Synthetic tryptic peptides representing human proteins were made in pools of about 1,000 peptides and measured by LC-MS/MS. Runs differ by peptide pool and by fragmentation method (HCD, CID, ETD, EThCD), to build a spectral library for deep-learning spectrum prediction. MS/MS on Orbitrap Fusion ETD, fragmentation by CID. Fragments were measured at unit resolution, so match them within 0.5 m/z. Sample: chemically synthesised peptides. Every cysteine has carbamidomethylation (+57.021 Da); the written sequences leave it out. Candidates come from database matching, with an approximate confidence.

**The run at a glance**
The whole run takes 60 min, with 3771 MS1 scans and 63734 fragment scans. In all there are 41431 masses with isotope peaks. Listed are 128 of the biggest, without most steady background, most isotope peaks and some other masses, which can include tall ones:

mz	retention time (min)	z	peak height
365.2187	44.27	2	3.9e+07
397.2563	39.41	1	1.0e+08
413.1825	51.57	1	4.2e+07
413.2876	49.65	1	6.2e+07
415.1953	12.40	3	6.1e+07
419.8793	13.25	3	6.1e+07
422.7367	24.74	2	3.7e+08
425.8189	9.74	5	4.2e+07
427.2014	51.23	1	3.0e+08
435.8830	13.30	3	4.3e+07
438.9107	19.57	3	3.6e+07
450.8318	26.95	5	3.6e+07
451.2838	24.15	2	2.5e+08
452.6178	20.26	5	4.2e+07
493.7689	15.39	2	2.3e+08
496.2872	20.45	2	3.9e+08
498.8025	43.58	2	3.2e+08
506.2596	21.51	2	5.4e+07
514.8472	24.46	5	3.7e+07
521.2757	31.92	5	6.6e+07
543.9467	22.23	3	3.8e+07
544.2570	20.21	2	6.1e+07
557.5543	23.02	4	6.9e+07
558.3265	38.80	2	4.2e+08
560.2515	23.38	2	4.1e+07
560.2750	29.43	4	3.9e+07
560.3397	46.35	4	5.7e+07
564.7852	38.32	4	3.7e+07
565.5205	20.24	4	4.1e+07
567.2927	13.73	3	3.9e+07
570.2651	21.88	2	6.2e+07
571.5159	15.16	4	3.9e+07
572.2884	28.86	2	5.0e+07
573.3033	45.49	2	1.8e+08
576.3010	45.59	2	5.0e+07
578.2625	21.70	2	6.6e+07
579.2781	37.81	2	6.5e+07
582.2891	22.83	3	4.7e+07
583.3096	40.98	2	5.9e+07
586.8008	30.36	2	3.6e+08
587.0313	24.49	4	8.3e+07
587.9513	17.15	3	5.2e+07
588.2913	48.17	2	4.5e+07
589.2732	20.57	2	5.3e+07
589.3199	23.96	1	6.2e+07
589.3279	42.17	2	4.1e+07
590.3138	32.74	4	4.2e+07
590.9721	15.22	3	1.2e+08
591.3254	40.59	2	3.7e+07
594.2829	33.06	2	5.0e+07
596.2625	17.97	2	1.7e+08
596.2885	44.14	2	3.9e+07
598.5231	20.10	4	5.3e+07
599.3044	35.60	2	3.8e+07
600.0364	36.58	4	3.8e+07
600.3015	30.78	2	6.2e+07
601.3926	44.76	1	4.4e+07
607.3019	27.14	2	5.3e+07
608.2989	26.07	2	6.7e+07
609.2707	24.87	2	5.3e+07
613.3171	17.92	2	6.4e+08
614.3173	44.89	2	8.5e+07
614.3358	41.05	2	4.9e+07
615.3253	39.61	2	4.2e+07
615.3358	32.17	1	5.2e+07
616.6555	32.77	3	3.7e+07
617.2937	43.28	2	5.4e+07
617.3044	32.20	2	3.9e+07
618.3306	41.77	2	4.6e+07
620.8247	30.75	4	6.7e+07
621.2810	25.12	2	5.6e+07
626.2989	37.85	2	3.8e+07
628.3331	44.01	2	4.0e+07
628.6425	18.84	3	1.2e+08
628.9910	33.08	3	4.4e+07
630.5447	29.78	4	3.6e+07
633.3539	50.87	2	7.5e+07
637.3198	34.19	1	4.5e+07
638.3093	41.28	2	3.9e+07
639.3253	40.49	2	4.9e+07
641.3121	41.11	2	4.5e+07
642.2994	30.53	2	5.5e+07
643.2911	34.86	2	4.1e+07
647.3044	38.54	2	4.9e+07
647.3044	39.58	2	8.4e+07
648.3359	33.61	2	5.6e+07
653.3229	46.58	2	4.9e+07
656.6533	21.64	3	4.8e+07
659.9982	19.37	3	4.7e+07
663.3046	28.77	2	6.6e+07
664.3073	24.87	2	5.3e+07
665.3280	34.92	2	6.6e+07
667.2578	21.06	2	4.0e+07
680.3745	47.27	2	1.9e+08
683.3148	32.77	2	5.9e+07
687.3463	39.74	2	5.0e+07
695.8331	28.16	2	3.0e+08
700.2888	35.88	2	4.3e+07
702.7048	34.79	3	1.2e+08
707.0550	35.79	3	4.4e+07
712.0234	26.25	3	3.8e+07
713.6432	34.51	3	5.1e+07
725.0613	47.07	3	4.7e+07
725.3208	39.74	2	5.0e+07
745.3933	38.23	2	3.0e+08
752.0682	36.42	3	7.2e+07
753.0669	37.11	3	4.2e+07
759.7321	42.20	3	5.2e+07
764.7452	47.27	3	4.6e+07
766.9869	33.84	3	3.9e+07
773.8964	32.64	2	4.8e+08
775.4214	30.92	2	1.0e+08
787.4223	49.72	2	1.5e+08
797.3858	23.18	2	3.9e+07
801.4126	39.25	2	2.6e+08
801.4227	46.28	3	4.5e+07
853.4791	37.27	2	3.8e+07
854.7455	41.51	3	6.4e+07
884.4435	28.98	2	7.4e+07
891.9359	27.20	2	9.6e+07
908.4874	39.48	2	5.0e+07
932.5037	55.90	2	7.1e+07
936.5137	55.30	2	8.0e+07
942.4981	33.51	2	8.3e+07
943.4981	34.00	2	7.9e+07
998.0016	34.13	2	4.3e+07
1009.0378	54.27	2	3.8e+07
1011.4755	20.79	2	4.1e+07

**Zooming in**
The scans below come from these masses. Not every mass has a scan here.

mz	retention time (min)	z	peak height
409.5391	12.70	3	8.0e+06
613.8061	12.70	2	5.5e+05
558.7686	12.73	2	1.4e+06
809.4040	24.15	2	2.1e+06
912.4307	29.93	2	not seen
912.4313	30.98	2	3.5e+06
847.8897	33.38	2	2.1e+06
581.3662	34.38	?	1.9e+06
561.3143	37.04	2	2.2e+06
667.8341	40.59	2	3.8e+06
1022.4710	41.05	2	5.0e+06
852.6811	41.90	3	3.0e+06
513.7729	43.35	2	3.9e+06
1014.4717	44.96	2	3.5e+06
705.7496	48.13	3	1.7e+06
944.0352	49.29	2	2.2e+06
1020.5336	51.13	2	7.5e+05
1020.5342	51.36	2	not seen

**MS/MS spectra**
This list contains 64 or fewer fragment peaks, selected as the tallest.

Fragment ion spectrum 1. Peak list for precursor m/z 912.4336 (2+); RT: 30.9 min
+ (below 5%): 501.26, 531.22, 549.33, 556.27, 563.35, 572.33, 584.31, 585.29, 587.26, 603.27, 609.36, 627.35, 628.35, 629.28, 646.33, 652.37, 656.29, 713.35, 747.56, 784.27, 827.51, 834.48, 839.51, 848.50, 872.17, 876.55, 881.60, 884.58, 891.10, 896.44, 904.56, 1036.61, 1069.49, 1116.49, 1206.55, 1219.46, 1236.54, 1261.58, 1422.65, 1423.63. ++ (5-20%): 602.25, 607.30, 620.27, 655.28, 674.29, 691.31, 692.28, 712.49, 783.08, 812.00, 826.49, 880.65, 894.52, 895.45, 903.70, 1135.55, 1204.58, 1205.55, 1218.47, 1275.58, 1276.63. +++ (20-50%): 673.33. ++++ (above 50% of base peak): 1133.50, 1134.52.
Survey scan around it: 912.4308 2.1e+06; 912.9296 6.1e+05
Peak labels:
y11 1204.58
y12 +A 1275.58
b6 549.33
b7 +A 620.27
b6-H2O 531.22
b7-H2O 602.25
precursor-H2O^2 903.70
b7-H2O iso1 603.27
y11 iso1 1205.55
y12 iso1 1276.63
Rank 1: TSAAM[Oxidation]AAPSSDEAMNLIK [90%]

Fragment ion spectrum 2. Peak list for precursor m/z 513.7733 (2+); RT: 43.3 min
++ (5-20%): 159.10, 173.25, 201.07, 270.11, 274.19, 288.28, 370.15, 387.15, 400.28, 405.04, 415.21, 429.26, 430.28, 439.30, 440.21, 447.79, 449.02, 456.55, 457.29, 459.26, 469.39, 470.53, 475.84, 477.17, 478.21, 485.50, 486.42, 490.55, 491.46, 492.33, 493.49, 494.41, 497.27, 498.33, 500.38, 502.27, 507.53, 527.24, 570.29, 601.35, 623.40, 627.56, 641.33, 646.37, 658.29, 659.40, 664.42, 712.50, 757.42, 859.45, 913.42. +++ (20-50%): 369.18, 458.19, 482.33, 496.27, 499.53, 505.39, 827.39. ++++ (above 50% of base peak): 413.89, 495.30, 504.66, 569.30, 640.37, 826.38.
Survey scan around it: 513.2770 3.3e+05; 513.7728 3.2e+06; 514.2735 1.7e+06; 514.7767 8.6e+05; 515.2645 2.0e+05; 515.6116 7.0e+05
Peak labels:
y3 +HGG 270.11
y4 +V 369.18
y5 +L 482.33
y6 +S 569.30
y7 +A 640.37
y8 +W 826.38
y8^2 413.89
y9 +S 913.42
y9^2 457.29
b2 +LS 201.07
b3 +W 387.15
b4 +A 458.19
b6 +SL 658.29
b7 +V 757.42
b5-H2O 527.24
a2 173.25
a4 430.28
precursor-H2O^2 504.66
imm W 159.10
y4 iso1 370.15
b4 iso1 459.26
y6 iso1 570.29
y7 iso1 641.33
b6 iso1 659.40
y8 iso1 827.39
Rank 1: LSWASLVHGG [99%]

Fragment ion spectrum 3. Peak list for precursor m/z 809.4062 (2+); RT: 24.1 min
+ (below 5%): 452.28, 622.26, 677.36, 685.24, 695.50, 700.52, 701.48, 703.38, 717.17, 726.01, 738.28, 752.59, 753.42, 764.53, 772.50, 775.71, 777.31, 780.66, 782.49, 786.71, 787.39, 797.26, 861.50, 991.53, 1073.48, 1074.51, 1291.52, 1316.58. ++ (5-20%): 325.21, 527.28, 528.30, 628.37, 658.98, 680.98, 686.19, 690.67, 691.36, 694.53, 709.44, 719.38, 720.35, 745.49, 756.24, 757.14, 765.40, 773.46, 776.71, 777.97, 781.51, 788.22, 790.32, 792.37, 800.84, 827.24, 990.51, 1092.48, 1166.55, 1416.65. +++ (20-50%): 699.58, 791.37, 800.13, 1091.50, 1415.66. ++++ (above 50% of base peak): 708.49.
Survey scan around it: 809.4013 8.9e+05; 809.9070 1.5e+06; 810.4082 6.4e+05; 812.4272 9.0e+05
Peak labels:
y5 527.28
y6 +T 628.37
y12 1166.55
b4 452.28
b6 +PQ 677.36
b10 990.51
b11 +T 1091.50
b13 +PQ 1316.58
b13^2 658.98
b14 +V 1415.66
b14^2 708.49
b15^2 +P 757.14
y8-H2O 738.28
b7-H2O 787.39
b11-H2O 1073.48
a7 777.31
y7 or b14-H2O^2 699.58
y5 iso1 528.30
b10 iso1 991.53
b11 iso1 1092.48
b14 iso1 1416.65
Rank 1: NHLSPQQGGATPQVPS [99%]

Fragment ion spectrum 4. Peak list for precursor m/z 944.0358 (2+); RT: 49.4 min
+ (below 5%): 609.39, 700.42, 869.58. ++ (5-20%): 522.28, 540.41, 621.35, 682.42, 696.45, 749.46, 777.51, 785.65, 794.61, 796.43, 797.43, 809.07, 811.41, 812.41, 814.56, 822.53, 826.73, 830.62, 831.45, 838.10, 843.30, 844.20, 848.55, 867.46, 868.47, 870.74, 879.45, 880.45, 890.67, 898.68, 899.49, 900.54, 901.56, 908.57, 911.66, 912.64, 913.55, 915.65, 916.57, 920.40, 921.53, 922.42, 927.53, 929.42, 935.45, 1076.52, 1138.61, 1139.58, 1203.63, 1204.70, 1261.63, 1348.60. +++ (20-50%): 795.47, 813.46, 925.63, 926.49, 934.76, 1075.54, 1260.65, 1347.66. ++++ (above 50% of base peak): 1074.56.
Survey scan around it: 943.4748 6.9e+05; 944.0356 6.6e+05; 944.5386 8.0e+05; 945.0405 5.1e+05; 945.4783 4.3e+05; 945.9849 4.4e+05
Peak labels:
y5 621.35
y6 +Q 749.46
y7 +V 848.55
y9 +PE 1074.56
y10 +E 1203.63
y11 +G 1260.65
y12 +S 1347.66
y15^2 +TLL 838.10
b5 540.41
b8 +SGE 813.46
b11 +PEV 1138.61
b5-H2O 522.28
b6-H2O 609.39
b8-H2O 795.47
b8-H2O iso1 796.43
b8 iso1 814.56
y9 iso1 1075.54
b11 iso1 1139.58
y10 iso1 1204.70
y11 iso1 1261.63
y12 iso1 1348.60
Rank 1: LVTLLSGEPEVQYVALR [99%]

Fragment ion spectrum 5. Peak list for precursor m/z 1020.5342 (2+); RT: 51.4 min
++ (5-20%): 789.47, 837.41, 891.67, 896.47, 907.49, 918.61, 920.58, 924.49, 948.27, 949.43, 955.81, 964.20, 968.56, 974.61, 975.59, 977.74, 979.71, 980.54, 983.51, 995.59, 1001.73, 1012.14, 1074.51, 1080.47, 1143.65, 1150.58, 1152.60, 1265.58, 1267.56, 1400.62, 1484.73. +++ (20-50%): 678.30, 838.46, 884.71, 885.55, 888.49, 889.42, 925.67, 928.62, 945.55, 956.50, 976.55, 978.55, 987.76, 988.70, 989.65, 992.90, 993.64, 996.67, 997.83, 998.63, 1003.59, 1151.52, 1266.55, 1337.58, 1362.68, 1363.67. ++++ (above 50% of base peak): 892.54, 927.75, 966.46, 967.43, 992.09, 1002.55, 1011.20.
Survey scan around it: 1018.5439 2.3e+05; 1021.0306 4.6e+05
Peak labels: -
Rank 1: not identified

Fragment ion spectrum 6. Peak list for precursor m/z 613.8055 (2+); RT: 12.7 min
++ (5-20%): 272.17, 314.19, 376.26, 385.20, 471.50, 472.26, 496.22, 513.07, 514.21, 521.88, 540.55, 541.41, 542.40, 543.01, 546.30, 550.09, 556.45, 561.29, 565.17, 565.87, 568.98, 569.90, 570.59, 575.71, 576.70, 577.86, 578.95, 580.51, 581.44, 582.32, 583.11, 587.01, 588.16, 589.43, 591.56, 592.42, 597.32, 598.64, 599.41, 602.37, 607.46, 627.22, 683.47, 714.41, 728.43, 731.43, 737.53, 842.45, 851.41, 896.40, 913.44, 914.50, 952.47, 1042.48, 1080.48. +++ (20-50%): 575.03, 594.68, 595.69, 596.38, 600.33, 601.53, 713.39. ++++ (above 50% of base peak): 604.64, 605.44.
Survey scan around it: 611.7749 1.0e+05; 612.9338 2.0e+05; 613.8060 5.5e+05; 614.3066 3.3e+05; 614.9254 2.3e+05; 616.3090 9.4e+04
Peak labels:
y3 +TQK 376.26
y5 +SH 600.33
y6 +I 713.39
y7 +E 842.45
y8 +A 913.44
y9 +E 1042.48
y9^2 521.88
b3 +PSE 314.19
b4 +A 385.20
b5 +E 514.21
b6 +I 627.22
b8 +SH 851.41
b9 +T 952.47
b10 +Q 1080.48
y8-NH3 896.40
precursor-H2O^2 604.64
y8 iso1 914.50
Rank 1: PSEAEISHTQK [99%]

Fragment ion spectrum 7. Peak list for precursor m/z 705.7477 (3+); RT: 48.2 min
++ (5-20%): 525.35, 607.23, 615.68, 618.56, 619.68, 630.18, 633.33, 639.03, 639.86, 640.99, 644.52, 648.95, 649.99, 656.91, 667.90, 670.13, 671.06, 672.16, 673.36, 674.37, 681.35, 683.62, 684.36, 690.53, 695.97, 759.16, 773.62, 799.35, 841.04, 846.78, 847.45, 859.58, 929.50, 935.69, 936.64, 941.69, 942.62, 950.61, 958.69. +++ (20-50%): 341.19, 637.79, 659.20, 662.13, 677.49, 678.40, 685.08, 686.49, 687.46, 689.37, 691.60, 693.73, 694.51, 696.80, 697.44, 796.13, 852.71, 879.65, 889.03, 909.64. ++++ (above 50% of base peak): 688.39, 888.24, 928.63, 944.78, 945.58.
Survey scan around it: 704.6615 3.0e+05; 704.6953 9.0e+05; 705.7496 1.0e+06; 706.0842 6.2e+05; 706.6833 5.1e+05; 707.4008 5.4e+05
Peak labels:
y7 686.49
y8 +L 799.35
y16^2 796.13
y17^2 +L 852.71
y19^2 +LA 944.78
b5 525.35
b13^2 659.20
b15^2 +LS 759.16
b17^2 +NS 859.58
b19^2 +GP 936.64
y3 or b3 341.19
y18^2 or b18^2 888.24
Rank 1: NLLALPRPSALGILSNSGPPK [99%]

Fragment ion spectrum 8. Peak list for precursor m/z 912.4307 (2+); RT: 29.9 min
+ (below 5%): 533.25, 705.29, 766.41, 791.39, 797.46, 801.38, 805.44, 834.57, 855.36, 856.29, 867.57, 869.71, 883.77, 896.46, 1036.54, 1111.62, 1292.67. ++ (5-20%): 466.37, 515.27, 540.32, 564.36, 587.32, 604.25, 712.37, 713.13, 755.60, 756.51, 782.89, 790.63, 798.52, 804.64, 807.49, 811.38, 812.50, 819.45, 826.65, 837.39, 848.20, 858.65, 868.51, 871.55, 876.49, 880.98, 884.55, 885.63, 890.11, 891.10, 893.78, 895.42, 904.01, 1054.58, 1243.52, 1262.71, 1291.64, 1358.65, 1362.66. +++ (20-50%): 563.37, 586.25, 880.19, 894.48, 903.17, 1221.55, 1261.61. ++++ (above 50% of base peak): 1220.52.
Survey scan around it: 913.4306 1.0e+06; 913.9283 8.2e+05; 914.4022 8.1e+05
Peak labels:
y6 705.29
y7 +E 834.57
y9 +SD 1036.54
y11 +PS 1220.52
y12 +A 1291.64
y13 +A 1362.66
b6 533.25
b7 +A 604.25
b6-H2O 515.27
b7-H2O 586.25
b7-H2O iso1 587.32
y11 iso1 1221.55
y12 iso1 1292.67
Rank 1: TSAAMAAPSSDEAM[Oxidation]NLIK [90%]

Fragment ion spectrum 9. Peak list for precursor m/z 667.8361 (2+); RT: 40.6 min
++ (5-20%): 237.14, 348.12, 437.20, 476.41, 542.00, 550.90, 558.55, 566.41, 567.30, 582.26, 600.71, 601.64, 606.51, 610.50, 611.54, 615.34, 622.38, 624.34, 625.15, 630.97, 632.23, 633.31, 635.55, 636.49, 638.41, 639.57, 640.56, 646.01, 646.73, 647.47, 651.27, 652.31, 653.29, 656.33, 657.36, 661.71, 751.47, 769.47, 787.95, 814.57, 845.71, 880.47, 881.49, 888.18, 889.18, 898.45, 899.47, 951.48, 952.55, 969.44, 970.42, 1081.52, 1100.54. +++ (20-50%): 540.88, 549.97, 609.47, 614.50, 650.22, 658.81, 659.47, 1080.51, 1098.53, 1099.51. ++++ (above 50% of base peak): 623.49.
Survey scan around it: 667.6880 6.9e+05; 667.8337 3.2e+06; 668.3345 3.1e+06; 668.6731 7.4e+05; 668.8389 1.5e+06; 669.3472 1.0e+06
Peak labels:
y2 +FA 237.14
y4 +AE 437.20
b5 656.33
b6 +L 769.47
b7 +E 898.45
b8 +A 969.44
b9 +E 1098.53
b9^2 549.97
b10^2 +F 623.49
y3-H2O 348.12
b5-H2O 638.41
b6-H2O 751.47
b7-H2O 880.47
b8-H2O 951.48
b9-H2O 1080.51
precursor-H2O^2 658.81
b5 iso1 657.36
b7 iso1 899.47
b8 iso1 970.42
b9 iso1 1099.51
Rank 1: EQLRELEAEFA [50%]; else EQIRELEAEFA [50%]

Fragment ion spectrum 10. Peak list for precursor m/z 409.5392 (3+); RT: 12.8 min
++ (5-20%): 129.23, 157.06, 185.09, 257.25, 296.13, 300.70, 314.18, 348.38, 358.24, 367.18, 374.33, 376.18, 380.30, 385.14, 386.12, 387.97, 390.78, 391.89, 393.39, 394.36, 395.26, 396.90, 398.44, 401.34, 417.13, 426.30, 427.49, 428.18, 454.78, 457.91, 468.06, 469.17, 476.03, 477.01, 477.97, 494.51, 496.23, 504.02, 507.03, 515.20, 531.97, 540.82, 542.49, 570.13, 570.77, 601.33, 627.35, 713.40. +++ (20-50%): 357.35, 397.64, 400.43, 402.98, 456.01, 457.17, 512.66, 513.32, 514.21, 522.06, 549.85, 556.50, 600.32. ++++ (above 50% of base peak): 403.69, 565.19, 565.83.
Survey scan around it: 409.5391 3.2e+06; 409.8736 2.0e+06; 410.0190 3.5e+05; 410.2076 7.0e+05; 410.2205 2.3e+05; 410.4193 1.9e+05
Same neutral mass as scan 6, in a different charge state and at about the same time. Recurring here: that scan's b4, b5, b6, y3, y5, y6 and y9^2.
Peak labels:
y3 +TQK 376.18
y4 +H 513.32
y5 +S 600.32
y5^2 300.70
y6 +I 713.40
y6^2 357.35
y9^2 +EAE 522.06
y10^2 +S 565.19
b2 +PS 185.09
b4 +EA 385.14
b5 +E 514.21
b6 +I 627.35
b8^2 +SH 426.30
b10^2 +TQ 540.82
b3-H2O 296.13
b4-H2O 367.18
a2 157.06
y4^2 or y2-H2O 257.25
b3 or b6^2 314.18
y4-NH3 or b5-H2O 496.23
precursor-H2O^3 403.69
b5 iso1 515.20
y5 iso1 601.33
Rank 1: PSEAEISHTQK [99%]

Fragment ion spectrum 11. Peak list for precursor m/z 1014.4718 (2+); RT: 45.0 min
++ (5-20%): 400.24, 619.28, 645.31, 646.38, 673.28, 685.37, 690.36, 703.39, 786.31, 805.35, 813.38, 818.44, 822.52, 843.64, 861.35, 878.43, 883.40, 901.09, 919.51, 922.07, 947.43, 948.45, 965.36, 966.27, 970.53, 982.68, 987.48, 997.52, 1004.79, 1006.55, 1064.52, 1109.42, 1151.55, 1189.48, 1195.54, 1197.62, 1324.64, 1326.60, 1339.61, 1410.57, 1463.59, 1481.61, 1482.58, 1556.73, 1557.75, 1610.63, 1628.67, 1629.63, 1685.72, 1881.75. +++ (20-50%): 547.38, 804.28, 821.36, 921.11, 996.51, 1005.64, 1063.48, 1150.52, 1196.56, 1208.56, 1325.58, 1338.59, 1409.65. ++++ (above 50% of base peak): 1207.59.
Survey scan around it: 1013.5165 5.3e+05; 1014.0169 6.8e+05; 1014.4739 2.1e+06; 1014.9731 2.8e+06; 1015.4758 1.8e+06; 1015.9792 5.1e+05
Peak labels:
y4 400.24
y5 +F 547.38
y6 +V 646.38
y7 +G 703.39
y8 +D 818.44
y9 +T 919.51
y10 +S 1006.55
y11 +G 1063.48
y12 +S 1150.52
y13 +G 1207.59
y14 +M 1338.59
y15 +A 1409.65
y16 +F 1556.73
y18^2 +DE 901.09
b5 619.28
b6 +A 690.36
b7 +M 821.36
b8 +G 878.43
b9 +S 965.36
b11 +GS 1109.42
b13 +TD 1325.58
b15 +GV 1481.61
b16 +F 1628.67
b19 +GPV 1881.75
y7-H2O 685.37
y13-H2O 1189.48
b6-NH3 673.28
b7-NH3 804.28
b8-NH3 861.35
b9-H2O 947.43
b15-H2O 1463.59
b16-H2O 1610.63
b9-NH3 or y19-H2O^2 948.45
precursor-H2O^2 1005.64
b7-NH3 iso1 805.35
b7 iso1 822.52
b9 iso1 966.27
y11 iso1 1064.52
y12 iso1 1151.55
y13 iso1 1208.56
b13 iso1 1326.60
y14 iso1 1339.61
y15 iso1 1410.57
b15 iso1 1482.58
y16 iso1 1557.75
b16 iso1 1629.63
Rank 1: NLDEFAMGSGSTDGVFGPVK [99%]

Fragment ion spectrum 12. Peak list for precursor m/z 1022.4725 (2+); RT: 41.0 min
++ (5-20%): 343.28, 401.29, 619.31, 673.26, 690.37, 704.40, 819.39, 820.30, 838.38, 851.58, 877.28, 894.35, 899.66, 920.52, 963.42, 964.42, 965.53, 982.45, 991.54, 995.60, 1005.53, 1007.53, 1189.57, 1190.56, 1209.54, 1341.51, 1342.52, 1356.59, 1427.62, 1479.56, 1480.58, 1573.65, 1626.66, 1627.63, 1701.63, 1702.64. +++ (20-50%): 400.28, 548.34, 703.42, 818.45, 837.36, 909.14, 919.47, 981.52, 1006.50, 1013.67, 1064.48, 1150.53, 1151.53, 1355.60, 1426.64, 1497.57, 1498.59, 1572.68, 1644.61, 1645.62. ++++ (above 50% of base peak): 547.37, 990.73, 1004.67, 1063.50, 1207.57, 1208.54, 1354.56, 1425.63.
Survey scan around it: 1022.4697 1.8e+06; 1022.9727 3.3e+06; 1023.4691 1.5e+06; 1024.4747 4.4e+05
Against scan 11, this peptide measures about 16.00 Da heavier. Shared peaks include scan 11's y5, y7, y8, y9, y10, y11, y12 and y13. Moved by the same mass: that scan's b7 to 837.36, b8 to 894.35, b9 to 981.52, b13 to 1341.51, b15 to 1497.57.
Peak labels:
y4 400.28
y5 +F 547.37
y7 +GV 703.42
y8 +D 818.45
y9 +T 919.47
y10 +S 1006.50
y11 +G 1063.50
y12 +S 1150.53
y13 +G 1207.57
y14 +M[Oxidation] 1354.56
y15 +A 1425.63
y16 +F 1572.68
y17^2 +E 851.58
y18^2 +D 909.14
b5 619.31
b6 +A 690.37
b7 +M[Oxidation] 837.36
b8 +G 894.35
b9 +S 981.52
b13 1341.51
b15 +GV 1497.57
b16 +F 1644.61
y13-H2O 1189.57
b6-NH3 673.26
b7-NH3 820.30
b8-NH3 877.28
b9-H2O 963.42
b9-NH3 964.42
b15-H2O 1479.56
b16-H2O 1626.66
b16-NH3 1627.63
y3 or b3 343.28
b17 or y17 1701.63
precursor-H2O^2 1013.67
y4 iso1 401.29
y5 iso1 548.34
y7 iso1 704.40
b7 iso1 838.38
y9 iso1 920.52
b9 iso1 982.45
y10 iso1 1007.53
y11 iso1 1064.48
y12 iso1 1151.53
y13 iso1 1208.54
b13 iso1 1342.52
y14 iso1 1355.60
y15 iso1 1426.64
b15 iso1 1498.59
y16 iso1 1573.65
b16 iso1 1645.62
Rank 1: NLDEFAM[Oxidation]GSGSTDGVFGPVK [99%]

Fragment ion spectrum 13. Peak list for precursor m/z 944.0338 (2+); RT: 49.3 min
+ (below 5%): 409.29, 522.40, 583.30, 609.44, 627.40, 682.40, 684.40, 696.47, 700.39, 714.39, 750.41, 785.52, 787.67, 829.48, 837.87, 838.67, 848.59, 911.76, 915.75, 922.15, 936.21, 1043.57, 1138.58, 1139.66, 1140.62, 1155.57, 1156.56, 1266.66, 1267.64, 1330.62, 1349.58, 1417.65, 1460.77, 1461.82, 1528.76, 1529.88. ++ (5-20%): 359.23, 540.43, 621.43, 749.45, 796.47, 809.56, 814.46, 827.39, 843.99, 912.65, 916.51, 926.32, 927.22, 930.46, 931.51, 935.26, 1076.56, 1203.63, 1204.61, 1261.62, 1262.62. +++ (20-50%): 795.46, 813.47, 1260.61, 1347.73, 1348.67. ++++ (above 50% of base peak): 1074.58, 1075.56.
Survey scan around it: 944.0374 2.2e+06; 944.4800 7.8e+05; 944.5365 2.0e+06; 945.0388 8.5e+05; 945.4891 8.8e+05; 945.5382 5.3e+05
The same precursor as scan 4 and at about the same time. The peaks in common include that scan's b11, y5, y6, y7, y9, y10, y11 and y12.
Peak labels:
y3 +ALR 359.23
y5 +YV 621.43
y6 +Q 749.45
y7 +V 848.59
y9 +PE 1074.58
y10 +E 1203.63
y11 +G 1260.61
y12 +S 1347.73
y13 +L 1460.77
b5 540.43
b6 +S 627.40
b7 +G 684.40
b8 +E 813.47
b11 +PEV 1138.58
b12 +Q 1266.66
b14 +YV 1528.76
y12-NH3 1330.62
b4-H2O 409.29
b5-H2O 522.40
b6-H2O 609.44
b8-H2O 795.46
a8 785.52
precursor-H2O^2 935.26
y6 iso1 750.41
b8-H2O iso1 796.47
b8 iso1 814.46
y9 iso1 1075.56
y10 iso1 1204.61
y11 iso1 1261.62
b12 iso1 1267.64
y12 iso1 1348.67
y13 iso1 1461.82
b14 iso1 1529.88
Rank 1: LVTLLSGEPEVQYVALR [99%]

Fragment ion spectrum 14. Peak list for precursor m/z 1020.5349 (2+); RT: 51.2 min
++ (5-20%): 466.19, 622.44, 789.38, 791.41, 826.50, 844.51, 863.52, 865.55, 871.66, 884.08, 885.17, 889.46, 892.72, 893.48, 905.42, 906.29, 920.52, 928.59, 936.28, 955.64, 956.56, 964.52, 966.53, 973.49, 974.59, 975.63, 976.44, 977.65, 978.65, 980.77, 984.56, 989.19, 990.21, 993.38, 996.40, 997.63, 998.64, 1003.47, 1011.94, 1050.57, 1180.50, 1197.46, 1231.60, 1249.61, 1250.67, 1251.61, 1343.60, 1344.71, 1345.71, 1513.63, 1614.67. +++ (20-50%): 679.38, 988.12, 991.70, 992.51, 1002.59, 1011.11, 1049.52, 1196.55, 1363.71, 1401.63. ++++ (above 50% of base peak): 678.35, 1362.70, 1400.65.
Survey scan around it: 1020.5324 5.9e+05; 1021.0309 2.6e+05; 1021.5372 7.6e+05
Peak labels:
y3 +YQR 466.19
y5 +PD 678.35
y6 +L 791.41
y7 +N 905.42
y8 +S 992.51
y9 +G 1049.52
y10 +F 1196.55
y11 +F 1343.60
y12 +G 1400.65
y13 +I 1513.63
y14 +T 1614.67
y16^2 +IQ 928.59
b8 844.51
b9 +F 991.70
b12 +GSN 1249.61
b13 +L 1362.70
b6-H2O 622.44
b8-H2O 826.50
b9-H2O 973.49
b12-H2O 1231.60
b13-H2O 1344.71
y7 iso1 906.29
b9-H2O iso1 974.59
y8 iso1 993.38
y9 iso1 1050.57
y10 iso1 1197.46
b12 iso1 1250.67
b13 iso1 1363.71
y12 iso1 1401.63
Rank 1: AIIQTIGFFGSNLPDYQR [99%]

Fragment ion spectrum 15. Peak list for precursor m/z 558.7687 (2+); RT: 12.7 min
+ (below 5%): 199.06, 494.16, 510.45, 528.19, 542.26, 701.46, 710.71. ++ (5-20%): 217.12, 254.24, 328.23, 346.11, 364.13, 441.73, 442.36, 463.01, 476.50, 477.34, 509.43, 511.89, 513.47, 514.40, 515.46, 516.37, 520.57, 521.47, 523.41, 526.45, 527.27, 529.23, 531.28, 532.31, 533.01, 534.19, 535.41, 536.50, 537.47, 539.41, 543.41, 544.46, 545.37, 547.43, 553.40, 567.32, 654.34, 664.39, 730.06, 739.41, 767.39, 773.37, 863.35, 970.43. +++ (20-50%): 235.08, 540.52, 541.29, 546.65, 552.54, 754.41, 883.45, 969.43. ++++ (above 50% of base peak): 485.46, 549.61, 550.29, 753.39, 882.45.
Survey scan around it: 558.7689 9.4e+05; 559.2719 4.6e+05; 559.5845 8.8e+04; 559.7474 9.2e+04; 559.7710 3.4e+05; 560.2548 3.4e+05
Peak labels:
y2 +SE 235.08
y3 +E 364.13
y6 +NSV 664.39
y8 +QA 863.35
b2 +RP 254.24
b5 +QAN 567.32
b6 +S 654.34
b7 +V 753.39
b8 +E 882.45
b8^2 441.73
b9 +S 969.43
b9^2 485.46
y2-H2O 217.12
y3-H2O 346.11
y5-H2O 532.31
precursor-H2O^2 549.61
b7 iso1 754.41
b8 iso1 883.45
b9 iso1 970.43
Rank 1: RPQANSVESE [99%]

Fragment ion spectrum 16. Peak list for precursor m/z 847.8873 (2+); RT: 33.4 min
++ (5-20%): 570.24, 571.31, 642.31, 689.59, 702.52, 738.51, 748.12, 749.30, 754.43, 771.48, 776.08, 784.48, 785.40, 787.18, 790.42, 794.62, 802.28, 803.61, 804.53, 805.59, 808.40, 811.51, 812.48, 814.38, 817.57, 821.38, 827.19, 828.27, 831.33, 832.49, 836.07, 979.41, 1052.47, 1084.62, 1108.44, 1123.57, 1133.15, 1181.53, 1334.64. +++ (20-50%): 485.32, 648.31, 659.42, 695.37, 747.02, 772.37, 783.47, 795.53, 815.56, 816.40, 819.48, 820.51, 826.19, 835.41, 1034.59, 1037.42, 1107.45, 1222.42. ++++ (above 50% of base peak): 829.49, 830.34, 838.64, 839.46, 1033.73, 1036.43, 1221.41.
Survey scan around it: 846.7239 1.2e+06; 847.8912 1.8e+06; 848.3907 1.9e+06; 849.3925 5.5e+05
Peak labels:
y4 485.32
y5 +Y 648.31
y6 +T 749.30
y8 +ET 979.41
y9 +G 1036.43
y10 +A 1107.45
y11 +N 1221.41
y12 +L 1334.64
y14^2 +AS 747.02
b7 659.42
b6-H2O 570.24
b6-NH3 571.31
b7-NH3 642.31
b9-NH3 828.27
precursor-H2O^2 838.64
y9 iso1 1037.42
y10 iso1 1108.44
y11 iso1 1222.42
Rank 1: MAASLNAGETTYSLEH [99%]

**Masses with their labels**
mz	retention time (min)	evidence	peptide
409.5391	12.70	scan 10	PSEAEISHTQK
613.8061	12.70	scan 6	PSEAEISHTQK
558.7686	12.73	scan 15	RPQANSVESE
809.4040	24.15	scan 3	NHLSPQQGGATPQVPS
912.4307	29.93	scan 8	TSAAMAAPSSDEAM[Oxidation]NLIK
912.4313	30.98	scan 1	TSAAM[Oxidation]AAPSSDEAMNLIK
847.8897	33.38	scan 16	MAASLNAGETTYSLEH
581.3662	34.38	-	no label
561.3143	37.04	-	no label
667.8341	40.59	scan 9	EQLRELEAEFA (I or L uncertain)
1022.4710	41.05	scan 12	NLDEFAM[Oxidation]GSGSTDGVFGPVK
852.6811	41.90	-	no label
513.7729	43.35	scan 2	LSWASLVHGG
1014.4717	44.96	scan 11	NLDEFAMGSGSTDGVFGPVK
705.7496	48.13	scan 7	NLLALPRPSALGILSNSGPPK
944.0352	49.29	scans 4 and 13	LVTLLSGEPEVQYVALR
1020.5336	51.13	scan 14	AIIQTIGFFGSNLPDYQR
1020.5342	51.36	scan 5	no label